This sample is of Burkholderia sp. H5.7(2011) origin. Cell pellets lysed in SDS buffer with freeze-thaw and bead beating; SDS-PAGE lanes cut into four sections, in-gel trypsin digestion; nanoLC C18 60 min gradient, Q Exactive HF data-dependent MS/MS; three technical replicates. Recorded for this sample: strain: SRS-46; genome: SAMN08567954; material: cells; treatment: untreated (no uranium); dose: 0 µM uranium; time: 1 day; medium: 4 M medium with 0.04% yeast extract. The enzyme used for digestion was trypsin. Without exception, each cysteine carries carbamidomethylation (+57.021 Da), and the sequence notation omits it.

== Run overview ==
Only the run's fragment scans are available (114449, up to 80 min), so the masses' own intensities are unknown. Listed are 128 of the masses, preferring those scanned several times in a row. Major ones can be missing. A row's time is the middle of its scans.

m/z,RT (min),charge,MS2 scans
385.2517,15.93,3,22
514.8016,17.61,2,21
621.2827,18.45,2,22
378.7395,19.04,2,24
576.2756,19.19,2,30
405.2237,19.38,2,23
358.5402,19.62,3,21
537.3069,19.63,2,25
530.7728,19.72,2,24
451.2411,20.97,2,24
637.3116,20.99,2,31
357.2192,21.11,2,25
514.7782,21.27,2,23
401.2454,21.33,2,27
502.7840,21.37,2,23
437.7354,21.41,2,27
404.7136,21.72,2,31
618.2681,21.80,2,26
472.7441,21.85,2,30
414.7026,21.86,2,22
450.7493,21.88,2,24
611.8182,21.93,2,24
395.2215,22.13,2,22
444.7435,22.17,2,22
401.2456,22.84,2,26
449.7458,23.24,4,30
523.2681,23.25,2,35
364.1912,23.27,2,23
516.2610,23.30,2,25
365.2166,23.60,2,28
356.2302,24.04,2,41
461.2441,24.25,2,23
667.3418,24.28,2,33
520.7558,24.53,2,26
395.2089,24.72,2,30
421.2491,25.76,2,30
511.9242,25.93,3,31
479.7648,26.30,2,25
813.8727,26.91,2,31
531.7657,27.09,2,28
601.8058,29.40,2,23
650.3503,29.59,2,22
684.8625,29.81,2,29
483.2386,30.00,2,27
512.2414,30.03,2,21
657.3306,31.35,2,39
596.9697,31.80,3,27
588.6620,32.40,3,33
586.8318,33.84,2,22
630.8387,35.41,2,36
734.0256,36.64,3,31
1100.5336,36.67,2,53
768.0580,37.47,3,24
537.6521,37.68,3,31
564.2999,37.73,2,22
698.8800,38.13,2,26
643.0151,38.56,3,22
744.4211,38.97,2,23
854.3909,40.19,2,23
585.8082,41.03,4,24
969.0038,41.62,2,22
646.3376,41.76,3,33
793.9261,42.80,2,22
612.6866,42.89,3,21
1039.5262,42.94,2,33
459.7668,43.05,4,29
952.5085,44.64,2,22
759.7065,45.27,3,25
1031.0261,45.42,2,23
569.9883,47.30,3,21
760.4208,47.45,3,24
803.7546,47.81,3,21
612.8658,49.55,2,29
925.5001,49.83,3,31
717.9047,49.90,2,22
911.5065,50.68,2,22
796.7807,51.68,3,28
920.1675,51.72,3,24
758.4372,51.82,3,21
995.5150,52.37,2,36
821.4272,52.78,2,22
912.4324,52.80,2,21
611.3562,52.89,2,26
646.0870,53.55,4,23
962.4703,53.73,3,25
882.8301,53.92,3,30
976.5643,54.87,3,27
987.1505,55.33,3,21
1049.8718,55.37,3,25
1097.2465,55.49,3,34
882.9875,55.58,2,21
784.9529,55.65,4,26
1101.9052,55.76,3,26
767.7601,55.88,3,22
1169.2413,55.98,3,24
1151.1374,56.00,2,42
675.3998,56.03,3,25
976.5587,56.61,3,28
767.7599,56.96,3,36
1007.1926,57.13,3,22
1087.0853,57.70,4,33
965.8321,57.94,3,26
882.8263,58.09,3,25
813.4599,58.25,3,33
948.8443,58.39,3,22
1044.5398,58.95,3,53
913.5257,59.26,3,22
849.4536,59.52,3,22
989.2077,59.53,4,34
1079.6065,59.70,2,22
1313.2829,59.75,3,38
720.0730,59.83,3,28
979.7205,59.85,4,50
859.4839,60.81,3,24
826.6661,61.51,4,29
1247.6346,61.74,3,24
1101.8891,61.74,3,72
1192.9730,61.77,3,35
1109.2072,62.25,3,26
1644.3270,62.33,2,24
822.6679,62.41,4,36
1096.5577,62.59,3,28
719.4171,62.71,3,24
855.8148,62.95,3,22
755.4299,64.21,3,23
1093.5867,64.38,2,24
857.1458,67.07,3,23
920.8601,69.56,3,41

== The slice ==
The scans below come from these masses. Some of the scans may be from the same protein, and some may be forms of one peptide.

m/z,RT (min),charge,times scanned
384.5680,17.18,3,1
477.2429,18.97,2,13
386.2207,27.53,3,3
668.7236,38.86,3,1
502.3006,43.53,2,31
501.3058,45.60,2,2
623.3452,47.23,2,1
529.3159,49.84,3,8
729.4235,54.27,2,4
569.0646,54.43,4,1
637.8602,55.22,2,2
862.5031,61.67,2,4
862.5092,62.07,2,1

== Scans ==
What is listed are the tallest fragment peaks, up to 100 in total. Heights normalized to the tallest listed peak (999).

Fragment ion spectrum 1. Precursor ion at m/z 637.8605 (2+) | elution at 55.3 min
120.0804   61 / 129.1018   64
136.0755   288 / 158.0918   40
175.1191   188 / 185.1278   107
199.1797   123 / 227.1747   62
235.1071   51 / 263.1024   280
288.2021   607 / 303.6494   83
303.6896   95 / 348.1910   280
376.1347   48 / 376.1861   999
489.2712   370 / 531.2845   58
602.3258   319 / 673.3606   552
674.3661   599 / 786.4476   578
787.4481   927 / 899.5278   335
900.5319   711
Interpretation: [Acetyl]-AYVIIAAQDIR, 99%
Protein: Uncharacterized protein (WK57_22430, A0A105NE31, Burkholderia ubonensis)
Peak identities: 136.0755 is imm. Y, 158.0918 is y1-NH3, 175.1191 is y1, 185.1278 is int IA, 199.1797 is int II-CO, 227.1747 is int II, 288.2021 is y2, 348.1910 is a3, 376.1861 is b3, 489.2712 is b4, 531.2845 is y4, 602.3258 is y5, 673.3606 is y6, 786.4476 is y7, 899.5278 is y8

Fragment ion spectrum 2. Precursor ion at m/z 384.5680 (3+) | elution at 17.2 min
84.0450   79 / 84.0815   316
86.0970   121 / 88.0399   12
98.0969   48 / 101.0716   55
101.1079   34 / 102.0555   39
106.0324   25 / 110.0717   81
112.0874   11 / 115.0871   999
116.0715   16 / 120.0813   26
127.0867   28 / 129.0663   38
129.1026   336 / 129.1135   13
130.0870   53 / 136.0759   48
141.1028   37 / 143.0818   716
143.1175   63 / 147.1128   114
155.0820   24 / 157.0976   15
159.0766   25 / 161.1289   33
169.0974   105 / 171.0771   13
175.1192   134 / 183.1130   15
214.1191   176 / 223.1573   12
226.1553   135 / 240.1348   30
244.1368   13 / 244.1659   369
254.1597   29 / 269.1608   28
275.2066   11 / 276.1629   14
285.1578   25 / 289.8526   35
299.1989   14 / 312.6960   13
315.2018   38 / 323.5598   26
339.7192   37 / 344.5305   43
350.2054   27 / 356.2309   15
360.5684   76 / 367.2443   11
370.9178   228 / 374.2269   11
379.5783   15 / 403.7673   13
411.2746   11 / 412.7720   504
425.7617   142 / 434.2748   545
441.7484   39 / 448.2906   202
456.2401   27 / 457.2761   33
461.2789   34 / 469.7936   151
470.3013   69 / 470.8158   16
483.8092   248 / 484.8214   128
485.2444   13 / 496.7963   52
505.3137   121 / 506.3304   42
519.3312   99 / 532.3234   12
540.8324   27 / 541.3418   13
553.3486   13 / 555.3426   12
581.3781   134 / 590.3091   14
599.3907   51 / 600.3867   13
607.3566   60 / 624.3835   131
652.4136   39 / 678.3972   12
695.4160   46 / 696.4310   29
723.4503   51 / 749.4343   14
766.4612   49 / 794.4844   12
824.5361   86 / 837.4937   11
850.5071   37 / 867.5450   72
Interpretation: NVAHLRWKK, 65%; alternatively other, 35%
Protein: Hydrogenase (WT26_02795, A0A1B4PMG9, Burkholderia cepacia), if the peptide is right
Peak identities: 84.0815 is imm. K-NH3, 86.0970 is imm. L/I, 101.1079 is imm. K, 110.0717 is imm. H, 112.0874 is imm. R-NH3, 129.1026 is y1-H2O, 129.1135 is imm. R, 130.0870 is y1-NH3, 147.1128 is y1, 214.1191 is b2, 275.2066 is y2, 285.1578 is b3, 289.8526 is y6^3+, 425.7617 is y6-NH3^2+, 434.2748 is y6^2+, 461.2789 is y3, 469.7936 is y7^2+, 519.3312 is y8^2+, 850.5071 is y6-NH3, 867.5450 is y6

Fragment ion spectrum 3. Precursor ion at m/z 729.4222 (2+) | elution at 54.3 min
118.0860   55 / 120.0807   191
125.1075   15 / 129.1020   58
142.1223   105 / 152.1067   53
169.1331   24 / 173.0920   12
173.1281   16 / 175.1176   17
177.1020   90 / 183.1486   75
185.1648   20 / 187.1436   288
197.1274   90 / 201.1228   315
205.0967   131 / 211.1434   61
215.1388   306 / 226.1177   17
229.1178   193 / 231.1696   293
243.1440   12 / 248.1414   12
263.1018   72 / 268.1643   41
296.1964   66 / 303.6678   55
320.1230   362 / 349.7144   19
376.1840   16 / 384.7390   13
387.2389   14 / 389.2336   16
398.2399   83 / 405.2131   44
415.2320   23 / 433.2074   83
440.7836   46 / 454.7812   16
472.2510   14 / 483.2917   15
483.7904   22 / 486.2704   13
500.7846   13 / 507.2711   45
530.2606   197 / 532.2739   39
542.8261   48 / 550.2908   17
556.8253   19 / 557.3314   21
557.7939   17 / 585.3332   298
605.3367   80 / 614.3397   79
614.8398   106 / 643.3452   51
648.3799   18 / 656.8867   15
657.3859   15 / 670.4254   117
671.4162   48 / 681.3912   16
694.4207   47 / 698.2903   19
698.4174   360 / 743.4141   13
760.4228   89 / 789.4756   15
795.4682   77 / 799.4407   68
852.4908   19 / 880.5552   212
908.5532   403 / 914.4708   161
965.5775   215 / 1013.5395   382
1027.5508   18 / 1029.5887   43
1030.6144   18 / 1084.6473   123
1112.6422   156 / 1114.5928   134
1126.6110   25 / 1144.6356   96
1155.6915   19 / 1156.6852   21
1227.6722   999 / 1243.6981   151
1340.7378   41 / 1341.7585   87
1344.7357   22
Interpretation: LTVDRLPIGFDLV, 99%
Protein: Uncharacterized protein (WK57_22430, A0A105NE31, Burkholderia ubonensis)
Peak identities: 118.0860 is y1, 120.0807 is imm. F, 173.1281 is int TV-CO, 177.1020 is int GF-CO, 183.1486 is int LP-CO, 187.1436 is a2, 197.1274 is b2-H2O, 201.1228 is int TV, 205.0967 is int GF, 211.1434 is int LP, 215.1388 is b2, 229.1178 is int DL, 231.1696 is y2, 263.1018 is int FD, 268.1643 is int PIG, 296.1964 is b3-H2O, 320.1230 is int GFD, 349.7144 is b6^2+, 376.1840 is int FDL, 389.2336 is b7-H2O^2+, 398.2399 is b7^2+, 415.2320 is int PIGF, 433.2074 is int IGFD, 454.7812 is b8^2+, 472.2510 is int TVDR, 483.2917 is b9^2+, 530.2606 is int PIGFD, 532.2739 is y5-H2O, 550.2908 is y5, 556.8253 is b10^2+, 557.3314 is b10^2+ iso1, 585.3332 is b5, 605.3367 is b11-H2O^2+, 614.3397 is b11^2+, 614.8398 is b11^2+ iso1, 643.3452 is int PIGFDL, 670.4254 is a6, 681.3912 is b6-NH3, 698.4174 is b6, 760.4228 is y7, 795.4682 is b7, 880.5552 is a8, 908.5532 is b8, 965.5775 is b9, 1084.6473 is a10, 1112.6422 is b10, 1126.6110 is y10-H2O, 1144.6356 is y10, 1227.6722 is b11, 1243.6981 is y11, 1344.7357 is y12

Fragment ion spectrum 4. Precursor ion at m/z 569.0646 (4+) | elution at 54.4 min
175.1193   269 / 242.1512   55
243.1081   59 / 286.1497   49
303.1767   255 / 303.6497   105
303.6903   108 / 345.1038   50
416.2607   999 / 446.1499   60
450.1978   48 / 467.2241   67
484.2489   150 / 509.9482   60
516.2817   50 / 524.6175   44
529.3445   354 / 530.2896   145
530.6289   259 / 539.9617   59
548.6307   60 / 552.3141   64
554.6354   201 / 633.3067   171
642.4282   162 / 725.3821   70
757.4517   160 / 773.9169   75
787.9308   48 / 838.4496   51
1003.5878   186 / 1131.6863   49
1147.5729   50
Interpretation: LGANKLTDDDVKFVDLLLQR, 90%
Protein: Uncharacterized protein (WK57_22430, A0A105NE31, Burkholderia ubonensis)
Peak identities: 175.1193 is y1, 242.1512 is b3, 243.1081 is int GAN, 286.1497 is y2-NH3, 303.1767 is y2, 416.2607 is y3, 529.3445 is y4, 642.4282 is y5, 757.4517 is y6, 1003.5878 is y8, 1131.6863 is y9

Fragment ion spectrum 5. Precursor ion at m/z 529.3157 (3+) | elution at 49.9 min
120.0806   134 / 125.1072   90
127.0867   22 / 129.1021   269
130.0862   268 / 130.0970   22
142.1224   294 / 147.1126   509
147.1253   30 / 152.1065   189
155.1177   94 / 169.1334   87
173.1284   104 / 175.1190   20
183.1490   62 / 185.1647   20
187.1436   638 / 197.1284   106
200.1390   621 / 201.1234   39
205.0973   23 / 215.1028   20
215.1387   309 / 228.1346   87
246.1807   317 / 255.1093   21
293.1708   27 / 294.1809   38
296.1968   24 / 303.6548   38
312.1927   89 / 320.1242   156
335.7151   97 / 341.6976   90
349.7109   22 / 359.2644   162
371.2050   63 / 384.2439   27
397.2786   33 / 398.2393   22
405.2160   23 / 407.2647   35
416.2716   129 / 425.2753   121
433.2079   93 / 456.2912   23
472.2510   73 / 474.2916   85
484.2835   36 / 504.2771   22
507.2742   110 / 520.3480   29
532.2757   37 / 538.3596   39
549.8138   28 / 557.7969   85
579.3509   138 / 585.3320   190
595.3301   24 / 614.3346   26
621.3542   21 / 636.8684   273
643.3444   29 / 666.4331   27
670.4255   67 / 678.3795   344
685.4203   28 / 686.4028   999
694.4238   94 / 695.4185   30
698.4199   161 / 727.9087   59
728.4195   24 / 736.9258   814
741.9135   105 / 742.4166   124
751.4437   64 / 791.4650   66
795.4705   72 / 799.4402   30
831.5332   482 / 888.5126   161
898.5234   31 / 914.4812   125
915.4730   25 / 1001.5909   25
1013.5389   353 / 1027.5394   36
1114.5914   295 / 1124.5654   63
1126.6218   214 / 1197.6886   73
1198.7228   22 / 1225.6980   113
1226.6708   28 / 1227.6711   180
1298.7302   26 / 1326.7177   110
Against scan 3, the neutral mass is about 128.10 Da heavier. Recurring here: that scan's b2, b5, b6, b6^2+, b7, b7^2+, b11 and b11^2+. Moved by the same mass: scan 3's y1 to 246.1807 (y2 here), y2 to 359.2644 (y3 here), y5 to 678.3795 (y6 here), y7 to 888.5126 (y8 here).
Interpretation: LTVDRLPIGFDLVK, 99%
Protein: Uncharacterized protein (WK57_22430, A0A105NE31, Burkholderia ubonensis)
Peak identities: 120.0806 is imm. F, 129.1021 is y1-H2O, 130.0862 is y1-NH3, 147.1126 is y1, 173.1284 is int TV-CO, 187.1436 is a2, 197.1284 is b2-H2O, 201.1234 is int TV, 205.0973 is int GF, 215.1028 is int VD, 215.1387 is b2, 246.1807 is y2, 293.1708 is b5^2+, 296.1968 is b3-H2O, 320.1242 is int GFD, 349.7109 is b6^2+, 359.2644 is y3, 371.2050 is int VDR, 398.2393 is b7^2+, 433.2079 is int IGFD, 472.2510 is int TVDR, 474.2916 is y4, 484.2835 is int VDRL, 579.3509 is y10^2+, 585.3320 is b5, 614.3346 is b11^2+, 621.3542 is y5, 636.8684 is y11^2+, 643.3444 is int PIGFDL, 670.4255 is a6, 678.3795 is y6, 686.4028 is y12^2+, 698.4199 is b6, 728.4195 is y13-NH3^2+, 736.9258 is y13^2+, 791.4650 is y7, 795.4705 is b7, 888.5126 is y8, 1227.6711 is b11

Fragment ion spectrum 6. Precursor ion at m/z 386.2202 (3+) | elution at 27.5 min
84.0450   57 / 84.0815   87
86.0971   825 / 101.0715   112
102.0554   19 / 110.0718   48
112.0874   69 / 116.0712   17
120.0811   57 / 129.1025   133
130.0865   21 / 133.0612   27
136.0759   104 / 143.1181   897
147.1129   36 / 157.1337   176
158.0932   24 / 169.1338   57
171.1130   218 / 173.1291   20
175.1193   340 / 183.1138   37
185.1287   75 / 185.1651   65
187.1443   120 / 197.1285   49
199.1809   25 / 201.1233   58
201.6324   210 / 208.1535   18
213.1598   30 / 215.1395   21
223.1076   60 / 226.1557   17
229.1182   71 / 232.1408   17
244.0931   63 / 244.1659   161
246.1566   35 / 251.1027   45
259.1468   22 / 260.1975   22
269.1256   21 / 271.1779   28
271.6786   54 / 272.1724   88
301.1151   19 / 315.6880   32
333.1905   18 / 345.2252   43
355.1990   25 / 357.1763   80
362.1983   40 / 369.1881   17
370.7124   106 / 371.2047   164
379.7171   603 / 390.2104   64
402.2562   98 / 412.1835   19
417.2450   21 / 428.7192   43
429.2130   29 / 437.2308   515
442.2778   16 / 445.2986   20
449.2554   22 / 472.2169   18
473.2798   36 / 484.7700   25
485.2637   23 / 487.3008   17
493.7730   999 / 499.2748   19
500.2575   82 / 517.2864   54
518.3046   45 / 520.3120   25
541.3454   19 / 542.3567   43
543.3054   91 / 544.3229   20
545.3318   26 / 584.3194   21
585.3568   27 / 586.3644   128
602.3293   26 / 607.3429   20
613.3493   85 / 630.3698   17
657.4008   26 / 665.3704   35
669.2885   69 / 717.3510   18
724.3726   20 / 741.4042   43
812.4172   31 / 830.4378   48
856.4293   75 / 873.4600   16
Interpretation: AVIDQLDARR, 99%
Protein: Type II secretion system protein GspD (WL73_06540, A0A107FBM6, Burkholderia ubonensis)
Peak identities: 84.0450 is imm. Q-NH3, 86.0971 is imm. L/I, 101.0715 is imm. Q, 112.0874 is imm. R-NH3, 143.1181 is a2, 158.0932 is y1-NH3, 171.1130 is b2, 175.1193 is y1, 185.1651 is int VI-CO, 201.1233 is int ID-CO, 201.6324 is y3^2+, 213.1598 is int VI, 229.1182 is int ID, 244.0931 is int DQ, 259.1468 is y4^2+, 315.6880 is y5^2+, 357.1763 is int IDQ, 370.7124 is y6-H2O^2+, 371.2047 is y6-NH3^2+, 379.7171 is y6^2+, 402.2562 is y3, 428.7192 is y7-NH3^2+, 437.2308 is y7^2+, 484.7700 is y8-H2O^2+, 485.2637 is y8-NH3^2+, 493.7730 is y8^2+, 499.2748 is y4-H2O, 500.2575 is y4-NH3, 517.2864 is y4, 543.3054 is y9^2+, 630.3698 is y5, 741.4042 is y6-NH3, 856.4293 is y7-NH3, 873.4600 is y7

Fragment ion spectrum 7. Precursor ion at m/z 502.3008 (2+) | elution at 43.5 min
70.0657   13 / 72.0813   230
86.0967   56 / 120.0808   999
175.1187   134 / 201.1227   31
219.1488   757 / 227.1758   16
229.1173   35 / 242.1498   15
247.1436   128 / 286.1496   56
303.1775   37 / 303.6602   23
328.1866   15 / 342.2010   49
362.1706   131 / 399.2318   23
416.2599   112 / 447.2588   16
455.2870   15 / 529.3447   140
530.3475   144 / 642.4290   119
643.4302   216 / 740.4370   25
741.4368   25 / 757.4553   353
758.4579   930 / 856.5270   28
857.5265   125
Relative to scan 4, the neutral mass is about 1269.64 Da lighter. The peaks in common include scan 4's y1, y2, y3, y4, y5 and y6.
Interpretation: FVDLLLQR, 99%
Protein: Uncharacterized protein (WK57_22430, A0A105NE31, Burkholderia ubonensis)
Peak identities: 72.0813 is imm. V, 86.0967 is imm. L/I, 120.0808 is imm. F, 175.1187 is y1, 201.1227 is int DL-CO, 219.1488 is a2, 227.1758 is int LL, 229.1173 is int DL, 242.1498 is int LQ, 247.1436 is b2, 286.1496 is y2-NH3, 303.1775 is y2, 328.1866 is int VDL, 342.2010 is int DLL, 362.1706 is b3, 399.2318 is y3-NH3, 416.2599 is y3, 455.2870 is int DLLL, 529.3447 is y4, 642.4290 is y5, 757.4553 is y6, 856.5270 is y7

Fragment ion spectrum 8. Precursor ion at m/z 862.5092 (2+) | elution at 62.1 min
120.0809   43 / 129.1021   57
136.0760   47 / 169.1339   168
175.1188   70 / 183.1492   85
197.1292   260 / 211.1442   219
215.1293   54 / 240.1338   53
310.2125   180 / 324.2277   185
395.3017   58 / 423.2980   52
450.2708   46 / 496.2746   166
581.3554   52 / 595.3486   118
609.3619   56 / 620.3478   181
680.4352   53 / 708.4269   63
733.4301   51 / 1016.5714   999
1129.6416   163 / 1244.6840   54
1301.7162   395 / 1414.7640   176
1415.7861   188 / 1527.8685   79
Interpretation: VPLLGDIPWLGQLFR, 65%; alternatively VPLLGDIPWIGQLFR, 25%
Mass alone cannot separate the I and L versions.
Protein: Type II secretion system protein GspD (WL73_06540, A0A107FBM6, Burkholderia ubonensis)
Peak identities, assuming the first: 120.0809 is imm. F, 169.1339 is a2, 175.1188 is y1, 183.1492 is int PL-CO, 197.1292 is b2, 211.1442 is int PL, 310.2125 is b3, 324.2277 is int PLL, 395.3017 is a4, 423.2980 is b4, 496.2746 is int PLLGD, 595.3486 is b6, 609.3619 is int PLLGDI, 620.3478 is y5, 680.4352 is a7, 708.4269 is b7, 733.4301 is y6, 1016.5714 is y8, 1129.6416 is y9, 1244.6840 is y10, 1301.7162 is y11, 1414.7640 is y12, 1527.8685 is y13

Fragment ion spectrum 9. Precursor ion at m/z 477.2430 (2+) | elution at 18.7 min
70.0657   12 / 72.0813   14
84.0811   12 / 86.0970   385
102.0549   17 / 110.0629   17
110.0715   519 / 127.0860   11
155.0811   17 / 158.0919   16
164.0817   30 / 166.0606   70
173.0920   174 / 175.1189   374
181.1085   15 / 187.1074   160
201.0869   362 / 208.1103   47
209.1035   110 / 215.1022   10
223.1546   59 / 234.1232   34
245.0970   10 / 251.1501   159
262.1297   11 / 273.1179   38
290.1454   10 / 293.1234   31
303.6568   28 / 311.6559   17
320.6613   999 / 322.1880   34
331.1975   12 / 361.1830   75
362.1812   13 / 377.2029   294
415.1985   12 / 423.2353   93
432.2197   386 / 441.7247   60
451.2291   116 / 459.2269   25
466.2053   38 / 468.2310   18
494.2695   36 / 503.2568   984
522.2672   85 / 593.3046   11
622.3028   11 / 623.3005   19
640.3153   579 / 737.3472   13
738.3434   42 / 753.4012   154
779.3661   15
Interpretation: AEIHAAADR, 99%
Protein: Uncharacterized protein (WK57_22430, A0A105NE31, Burkholderia ubonensis)
Peak identities: 86.0970 is imm. L/I, 102.0549 is imm. E, 110.0715 is imm. H, 158.0919 is y1-NH3, 173.0920 is a2, 175.1189 is y1, 181.1085 is int HA-CO, 201.0869 is b2, 209.1035 is int HA, 223.1546 is int IH-CO, 251.1501 is int IH, 273.1179 is y2-NH3, 290.1454 is y2, 311.6559 is y6-H2O^2+, 320.6613 is y6^2+, 322.1880 is int IHA, 361.1830 is y3, 377.2029 is y7^2+, 423.2353 is a4, 432.2197 is y4, 441.7247 is y8^2+, 451.2291 is b4, 494.2695 is a5, 503.2568 is y5, 522.2672 is b5, 593.3046 is b6, 622.3028 is y6-H2O, 640.3153 is y6, 753.4012 is y7, 779.3661 is b8

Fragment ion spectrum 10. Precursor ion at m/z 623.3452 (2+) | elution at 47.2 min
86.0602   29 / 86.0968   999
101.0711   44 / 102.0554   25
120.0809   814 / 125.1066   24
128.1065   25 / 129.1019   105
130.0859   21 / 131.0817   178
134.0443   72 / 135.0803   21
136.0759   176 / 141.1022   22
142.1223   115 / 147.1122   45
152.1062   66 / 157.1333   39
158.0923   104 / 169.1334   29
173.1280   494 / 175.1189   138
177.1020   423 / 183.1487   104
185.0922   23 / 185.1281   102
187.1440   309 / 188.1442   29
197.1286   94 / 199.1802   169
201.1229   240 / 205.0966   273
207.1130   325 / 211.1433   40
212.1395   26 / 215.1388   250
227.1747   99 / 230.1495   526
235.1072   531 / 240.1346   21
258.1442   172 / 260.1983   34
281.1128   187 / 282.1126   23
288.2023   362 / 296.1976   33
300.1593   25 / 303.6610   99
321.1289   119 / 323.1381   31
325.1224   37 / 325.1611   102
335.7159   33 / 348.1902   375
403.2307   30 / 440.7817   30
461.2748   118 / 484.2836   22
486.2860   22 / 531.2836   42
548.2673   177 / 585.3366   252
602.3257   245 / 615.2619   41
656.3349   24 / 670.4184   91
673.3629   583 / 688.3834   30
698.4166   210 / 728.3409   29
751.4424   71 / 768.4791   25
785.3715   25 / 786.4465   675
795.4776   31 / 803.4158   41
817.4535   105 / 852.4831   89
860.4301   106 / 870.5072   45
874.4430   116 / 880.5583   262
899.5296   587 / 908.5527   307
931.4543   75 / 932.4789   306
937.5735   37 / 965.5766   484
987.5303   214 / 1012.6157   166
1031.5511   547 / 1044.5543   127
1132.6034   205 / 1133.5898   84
Against scan 3, this peptide measures about 212.15 Da lighter. The peaks in common include scan 3's b2, b5, b6, b7, b8 and b9. Moved by the same mass: that scan's y7 to 548.2673 (y5 here), y10 to 932.4789 (y8 here), y11 to 1031.5511 (y9 here), y12 to 1132.6034 (y10 here).
Interpretation: LTVDRLPIGFD, 99%
Protein: Uncharacterized protein (WK57_22430, A0A105NE31, Burkholderia ubonensis)
Peak identities: 86.0968 is imm. L/I, 120.0809 is imm. F, 134.0443 is y1, 187.1440 is a2, 197.1286 is b2-H2O, 215.1388 is b2, 281.1128 is y2, 296.1976 is b3-H2O, 484.2836 is int VDRL, 548.2673 is y5, 585.3366 is b5, 698.4166 is b6, 795.4776 is b7, 817.4535 is y7, 880.5583 is a8, 908.5527 is b8, 932.4789 is y8, 965.5766 is b9, 1031.5511 is y9, 1132.6034 is y10

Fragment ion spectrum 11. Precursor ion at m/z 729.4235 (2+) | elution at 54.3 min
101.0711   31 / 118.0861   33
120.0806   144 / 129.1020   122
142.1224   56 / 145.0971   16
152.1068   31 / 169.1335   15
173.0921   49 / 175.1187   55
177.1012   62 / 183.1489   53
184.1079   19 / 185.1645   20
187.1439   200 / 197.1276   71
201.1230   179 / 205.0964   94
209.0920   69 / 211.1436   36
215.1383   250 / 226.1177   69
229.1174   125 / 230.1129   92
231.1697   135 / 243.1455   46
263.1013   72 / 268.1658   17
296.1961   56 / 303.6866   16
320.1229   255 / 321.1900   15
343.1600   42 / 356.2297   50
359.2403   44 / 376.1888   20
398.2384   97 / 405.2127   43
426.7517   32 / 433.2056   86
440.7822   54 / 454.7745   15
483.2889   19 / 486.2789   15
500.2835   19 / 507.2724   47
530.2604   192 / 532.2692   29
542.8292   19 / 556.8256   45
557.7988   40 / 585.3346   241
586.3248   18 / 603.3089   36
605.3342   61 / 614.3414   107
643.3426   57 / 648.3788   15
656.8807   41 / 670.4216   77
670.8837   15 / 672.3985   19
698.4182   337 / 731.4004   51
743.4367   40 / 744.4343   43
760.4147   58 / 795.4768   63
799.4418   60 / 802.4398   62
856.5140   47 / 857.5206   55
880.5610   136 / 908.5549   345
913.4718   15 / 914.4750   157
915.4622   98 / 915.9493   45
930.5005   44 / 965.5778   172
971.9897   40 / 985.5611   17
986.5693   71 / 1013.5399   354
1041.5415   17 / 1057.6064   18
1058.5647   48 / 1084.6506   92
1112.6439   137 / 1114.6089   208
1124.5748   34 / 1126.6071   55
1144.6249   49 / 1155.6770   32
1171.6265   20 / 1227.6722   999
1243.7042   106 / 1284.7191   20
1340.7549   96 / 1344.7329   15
The same precursor as scan 3 and at about the same time. Recurring here: scan 3's b10^2+, b11, b11^2+, y1, y2, y7, y10 and y11.
Interpretation: LTVDRLPIGFDLV, 99%
Protein: Uncharacterized protein (WK57_22430, A0A105NE31, Burkholderia ubonensis)
Peak identities: 118.0861 is y1, 120.0806 is imm. F, 177.1012 is int GF-CO, 183.1489 is int LP-CO, 187.1439 is a2, 197.1276 is b2-H2O, 201.1230 is int TV, 205.0964 is int GF, 211.1436 is int LP, 215.1383 is b2, 229.1174 is int DL, 231.1697 is y2, 263.1013 is int FD, 268.1658 is int PIG, 296.1961 is b3-H2O, 320.1229 is int GFD, 376.1888 is int FDL, 398.2384 is b7^2+, 433.2056 is int IGFD, 483.2889 is b9^2+, 530.2604 is int PIGFD, 532.2692 is y5-H2O, 556.8256 is b10^2+, 585.3346 is b5, 605.3342 is b11-H2O^2+, 614.3414 is b11^2+, 643.3426 is int PIGFDL, 670.4216 is a6, 670.8837 is b12^2+, 698.4182 is b6, 760.4147 is y7, 795.4768 is b7, 880.5610 is a8, 908.5549 is b8, 965.5778 is b9, 1084.6506 is a10, 1112.6439 is b10, 1144.6249 is y10, 1227.6722 is b11, 1243.7042 is y11, 1340.7549 is b12

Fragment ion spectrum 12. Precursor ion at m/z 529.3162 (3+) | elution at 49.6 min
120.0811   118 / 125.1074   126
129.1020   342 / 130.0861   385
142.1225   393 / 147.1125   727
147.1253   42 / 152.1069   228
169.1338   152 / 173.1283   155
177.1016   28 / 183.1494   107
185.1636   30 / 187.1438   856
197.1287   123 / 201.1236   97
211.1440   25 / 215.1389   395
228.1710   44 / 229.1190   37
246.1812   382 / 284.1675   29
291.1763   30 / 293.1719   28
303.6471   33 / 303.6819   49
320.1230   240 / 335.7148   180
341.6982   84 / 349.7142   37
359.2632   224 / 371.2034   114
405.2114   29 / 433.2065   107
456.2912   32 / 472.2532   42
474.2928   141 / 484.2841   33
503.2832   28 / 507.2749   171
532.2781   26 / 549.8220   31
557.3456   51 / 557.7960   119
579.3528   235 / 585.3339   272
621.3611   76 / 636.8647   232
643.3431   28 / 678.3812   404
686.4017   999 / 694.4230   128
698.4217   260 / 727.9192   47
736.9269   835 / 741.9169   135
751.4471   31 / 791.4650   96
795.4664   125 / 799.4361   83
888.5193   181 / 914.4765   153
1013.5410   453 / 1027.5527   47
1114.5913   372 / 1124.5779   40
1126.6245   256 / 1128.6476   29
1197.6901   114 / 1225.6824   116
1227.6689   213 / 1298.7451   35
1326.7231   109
The same precursor as scan 5 and at about the same time. Shared peaks include that scan's y5, y6, y7, y8, y10^2+, y11^2+, y12^2+ and y13^2+.
Interpretation: LTVDRLPIGFDLVK, 99%
Protein: Uncharacterized protein (WK57_22430, A0A105NE31, Burkholderia ubonensis)
Peak identities: 120.0811 is imm. F, 129.1020 is y1-H2O, 130.0861 is y1-NH3, 147.1125 is y1, 173.1283 is int TV-CO, 183.1494 is int LP-CO, 187.1438 is a2, 197.1287 is b2-H2O, 201.1236 is int TV, 211.1440 is int LP, 215.1389 is b2, 228.1710 is y2-H2O, 229.1190 is int DL, 246.1812 is y2, 284.1675 is b5-H2O^2+, 293.1719 is b5^2+, 320.1230 is int GFD, 349.7142 is b6^2+, 359.2632 is y3, 371.2034 is int VDR, 433.2065 is int IGFD, 472.2532 is int TVDR, 474.2928 is y4, 484.2841 is int VDRL, 579.3528 is y10^2+, 585.3339 is b5, 621.3611 is y5, 636.8647 is y11^2+, 643.3431 is int PIGFDL, 678.3812 is y6, 686.4017 is y12^2+, 698.4217 is b6, 727.9192 is y13-H2O^2+, 736.9269 is y13^2+, 791.4650 is y7, 795.4664 is b7, 888.5193 is y8, 1227.6689 is b11

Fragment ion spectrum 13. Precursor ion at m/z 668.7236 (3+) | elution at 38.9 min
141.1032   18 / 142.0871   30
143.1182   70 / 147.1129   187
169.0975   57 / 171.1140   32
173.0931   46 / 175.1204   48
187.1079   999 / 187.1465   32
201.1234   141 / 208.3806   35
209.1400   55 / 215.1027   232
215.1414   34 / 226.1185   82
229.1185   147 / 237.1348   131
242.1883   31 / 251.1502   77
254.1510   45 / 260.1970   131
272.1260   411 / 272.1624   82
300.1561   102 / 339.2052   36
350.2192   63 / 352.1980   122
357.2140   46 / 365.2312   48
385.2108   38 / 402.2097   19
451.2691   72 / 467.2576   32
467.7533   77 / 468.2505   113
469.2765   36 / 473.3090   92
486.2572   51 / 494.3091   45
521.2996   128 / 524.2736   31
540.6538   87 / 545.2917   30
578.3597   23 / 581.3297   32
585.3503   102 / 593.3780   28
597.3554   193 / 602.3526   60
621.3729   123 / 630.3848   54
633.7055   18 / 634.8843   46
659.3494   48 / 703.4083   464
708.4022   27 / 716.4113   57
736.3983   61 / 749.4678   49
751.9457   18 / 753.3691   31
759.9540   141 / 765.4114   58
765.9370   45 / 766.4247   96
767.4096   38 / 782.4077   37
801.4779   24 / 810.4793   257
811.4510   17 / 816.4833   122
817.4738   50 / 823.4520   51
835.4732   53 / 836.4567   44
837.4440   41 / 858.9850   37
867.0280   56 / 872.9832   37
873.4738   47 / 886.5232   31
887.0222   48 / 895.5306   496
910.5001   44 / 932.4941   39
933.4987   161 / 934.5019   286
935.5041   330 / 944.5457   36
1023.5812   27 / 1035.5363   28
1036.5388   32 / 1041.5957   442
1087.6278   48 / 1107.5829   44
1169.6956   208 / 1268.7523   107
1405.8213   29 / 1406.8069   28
Interpretation: DVGLTLHVKPQITDGGILK, 99%
Protein: Type II secretion system protein GspD (WL73_06540, A0A107FBM6, Burkholderia ubonensis)
Peak identities: 143.1182 is int GL-CO, 147.1129 is y1, 171.1140 is int GL, 187.1079 is a2, 187.1465 is y3^2+, 209.1400 is int HV-CO, 215.1027 is b2, 215.1414 is int LT, 226.1185 is int PQ, 237.1348 is int HV, 242.1883 is y2-H2O, 251.1502 is int LH, 254.1510 is int GLT-H2O, 260.1970 is y2, 272.1260 is b3, 272.1624 is int GLT, 339.2052 is int PQI, 350.2192 is int LHV, 352.1980 is y7^2+, 357.2140 is a4, 365.2312 is int HVK, 385.2108 is b4, 451.2691 is int TLHV, 468.2505 is b5-H2O, 486.2572 is b5, 521.2996 is y10^2+, 581.3297 is b6-H2O, 585.3503 is y11^2+, 597.3554 is y17^3+, 602.3526 is y6, 630.3848 is y18^3+, 634.8843 is y12^2+, 703.4083 is y7, 708.4022 is a7, 736.3983 is b7, 759.9540 is y14^2+, 801.4779 is y15-H2O^2+, 810.4793 is y15^2+, 816.4833 is y8, 835.4732 is b8, 867.0280 is y16^2+, 872.9832 is b17^2+, 886.5232 is y17-H2O^2+, 887.0222 is y17-NH3^2+, 895.5306 is y17^2+, 944.5457 is y9, 1023.5812 is y10-H2O, 1041.5957 is y10, 1169.6956 is y11, 1268.7523 is y12, 1405.8213 is y13

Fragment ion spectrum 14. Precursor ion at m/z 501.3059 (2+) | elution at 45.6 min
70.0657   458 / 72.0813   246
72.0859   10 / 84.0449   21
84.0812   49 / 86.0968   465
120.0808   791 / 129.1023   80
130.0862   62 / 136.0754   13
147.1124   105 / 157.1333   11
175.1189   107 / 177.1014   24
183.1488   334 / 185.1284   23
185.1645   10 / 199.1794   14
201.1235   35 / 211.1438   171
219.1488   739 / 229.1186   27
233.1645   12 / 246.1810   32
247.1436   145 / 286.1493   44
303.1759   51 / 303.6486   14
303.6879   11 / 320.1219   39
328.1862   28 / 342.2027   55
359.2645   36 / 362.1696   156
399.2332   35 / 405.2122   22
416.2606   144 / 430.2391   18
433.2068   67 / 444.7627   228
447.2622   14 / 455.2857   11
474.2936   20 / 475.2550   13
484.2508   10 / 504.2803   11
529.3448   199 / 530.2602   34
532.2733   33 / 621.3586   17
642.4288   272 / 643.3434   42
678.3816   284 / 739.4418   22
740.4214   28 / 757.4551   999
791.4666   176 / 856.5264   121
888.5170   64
Relative to scan 5, the neutral mass is about 584.33 Da lighter. Recurring here: scan 5's y1, y2, y3, y4, y5, y6, y7 and y8. Moved by the same mass, divided by the ion's charge: that scan's b7 to 211.1438 (b2 here), b11 to 643.3434 (b6 here), y13^2+ to 444.7627 (y8^2+ here).
Interpretation: LPIGFDLVK, 99%
Protein: Uncharacterized protein (WK57_22430, A0A105NE31, Burkholderia ubonensis)
Peak identities: 70.0657 is imm. P, 72.0813 is imm. V, 84.0812 is imm. K-NH3, 86.0968 is imm. L/I, 120.0808 is imm. F, 129.1023 is y1-H2O, 130.0862 is y1-NH3, 147.1124 is y1, 183.1488 is a2, 201.1235 is int DL-CO, 211.1438 is b2, 229.1186 is int DL, 246.1810 is y2, 320.1219 is int GFD, 328.1862 is int DLV, 359.2645 is y3, 433.2068 is int IGFD, 444.7627 is y8^2+, 474.2936 is y4, 530.2602 is int PIGFD, 621.3586 is y5, 643.3434 is b6, 678.3816 is y6, 791.4666 is y7, 888.5170 is y8
Looks chimeric with: FVDLLLQR, 2+, precursor 502.30. Ions: 175.1189 is y1, 247.1436 is b2, 303.1759 is y2, 362.1696 is b3, 416.2606 is y3, 475.2550 is b4, 529.3448 is y4, 642.4288 is y5, 757.4551 is y6, 856.5264 is y7

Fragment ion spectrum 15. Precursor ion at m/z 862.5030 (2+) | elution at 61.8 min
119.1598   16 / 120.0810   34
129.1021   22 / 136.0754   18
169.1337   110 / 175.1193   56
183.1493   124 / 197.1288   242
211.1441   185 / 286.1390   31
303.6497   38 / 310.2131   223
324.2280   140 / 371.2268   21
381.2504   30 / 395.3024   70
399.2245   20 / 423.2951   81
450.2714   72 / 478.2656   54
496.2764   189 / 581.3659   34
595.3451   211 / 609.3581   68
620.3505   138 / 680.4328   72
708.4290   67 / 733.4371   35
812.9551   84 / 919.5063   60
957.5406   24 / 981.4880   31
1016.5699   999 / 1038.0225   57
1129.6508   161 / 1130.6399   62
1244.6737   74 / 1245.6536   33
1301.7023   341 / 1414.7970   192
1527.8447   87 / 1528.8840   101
Interpretation: VPLLGDIPWLGQLFR, 70%; alternatively VPLLGDIPWIGQLFR, 30%
Mass alone cannot separate the I and L versions.
Protein: Type II secretion system protein GspD (WL73_06540, A0A107FBM6, Burkholderia ubonensis)
Peak identities, assuming the first: 120.0810 is imm. F, 169.1337 is a2, 175.1193 is y1, 183.1493 is int PL-CO, 197.1288 is b2, 211.1441 is int PL, 286.1390 is int LGD, 310.2131 is b3, 324.2280 is int PLL, 381.2504 is int PLLG, 395.3024 is a4, 399.2245 is int LLGD, 423.2951 is b4, 496.2764 is int PLLGD, 595.3451 is b6, 609.3581 is int PLLGDI, 620.3505 is y5, 680.4328 is a7, 708.4290 is b7, 733.4371 is y6, 812.9551 is y14^2+, 919.5063 is y7, 1016.5699 is y8, 1129.6508 is y9, 1244.6737 is y10, 1301.7023 is y11, 1414.7970 is y12

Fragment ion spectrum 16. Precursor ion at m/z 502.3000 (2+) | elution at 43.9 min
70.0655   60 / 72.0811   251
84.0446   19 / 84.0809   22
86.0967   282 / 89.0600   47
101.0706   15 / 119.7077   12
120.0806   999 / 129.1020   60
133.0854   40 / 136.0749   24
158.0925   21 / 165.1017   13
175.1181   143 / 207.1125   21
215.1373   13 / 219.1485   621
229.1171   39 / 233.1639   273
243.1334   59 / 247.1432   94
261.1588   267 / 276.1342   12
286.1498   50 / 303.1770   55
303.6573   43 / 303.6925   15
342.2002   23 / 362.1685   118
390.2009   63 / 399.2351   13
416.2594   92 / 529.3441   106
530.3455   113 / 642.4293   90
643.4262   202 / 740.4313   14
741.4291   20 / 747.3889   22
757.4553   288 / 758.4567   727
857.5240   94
The same precursor as scan 7 and at about the same time. Shared peaks include that scan's b2, b3, y1, y2, y3, y4, y5 and y6.
Interpretation: FVDLLLQR, 99%
Protein: Uncharacterized protein (WK57_22430, A0A105NE31, Burkholderia ubonensis)
Peak identities: 72.0811 is imm. V, 84.0446 is imm. Q-NH3, 86.0967 is imm. L/I, 101.0706 is imm. Q, 120.0806 is imm. F, 158.0925 is y1-NH3, 175.1181 is y1, 219.1485 is a2, 229.1171 is int DL, 247.1432 is b2, 286.1498 is y2-NH3, 303.1770 is y2, 342.2002 is int DLL, 362.1685 is b3, 399.2351 is y3-NH3, 416.2594 is y3, 529.3441 is y4, 642.4293 is y5, 740.4313 is y6-NH3, 757.4553 is y6

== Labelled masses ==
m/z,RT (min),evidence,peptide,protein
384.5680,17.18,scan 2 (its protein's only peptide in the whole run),NVAHLRWKK (uncertain),"Hydrogenase (A0A1B4PMG9), if the peptide is right (rests on one peptide)"
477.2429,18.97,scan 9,AEIHAAADR,Uncharacterized protein (A0A105NE31)
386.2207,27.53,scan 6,AVIDQLDARR,Type II secretion system protein GspD (A0A107FBM6)
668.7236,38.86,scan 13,DVGLTLHVKPQITDGGILK,Type II secretion system protein GspD (A0A107FBM6)
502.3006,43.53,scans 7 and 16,FVDLLLQR,Uncharacterized protein (A0A105NE31)
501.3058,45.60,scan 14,LPIGFDLVK,Uncharacterized protein (A0A105NE31)
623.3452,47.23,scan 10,LTVDRLPIGFD,Uncharacterized protein (A0A105NE31)
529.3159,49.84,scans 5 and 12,LTVDRLPIGFDLVK,Uncharacterized protein (A0A105NE31)
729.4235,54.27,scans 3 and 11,LTVDRLPIGFDLV,Uncharacterized protein (A0A105NE31)
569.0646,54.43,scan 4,LGANKLTDDDVKFVDLLLQR,Uncharacterized protein (A0A105NE31)
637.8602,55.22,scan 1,[Acetyl]-AYVIIAAQDIR,Uncharacterized protein (A0A105NE31)
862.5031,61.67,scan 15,VPLLGDIPWLGQLFR (I or L uncertain),Type II secretion system protein GspD (A0A107FBM6)
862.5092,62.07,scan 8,VPLLGDIPWLGQLFR (I or L uncertain),Type II secretion system protein GspD (A0A107FBM6)

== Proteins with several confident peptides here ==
- Scans 1, 3, 4, 5, 7, 9, 10, 11, 12, 14 and 16: 8 peptides of Uncharacterized protein (WK57_22430, A0A105NE31, Burkholderia ubonensis). These scans cover residues 2-12, 18-37 and 42-64 of its 64 residues.
- Scans 6, 8, 13 and 15: 3 peptides of Type II secretion system protein GspD (WL73_06540, A0A107FBM6, Burkholderia ubonensis). These scans cover residues 397-406, 553-571 and 628-642 of its 770 residues.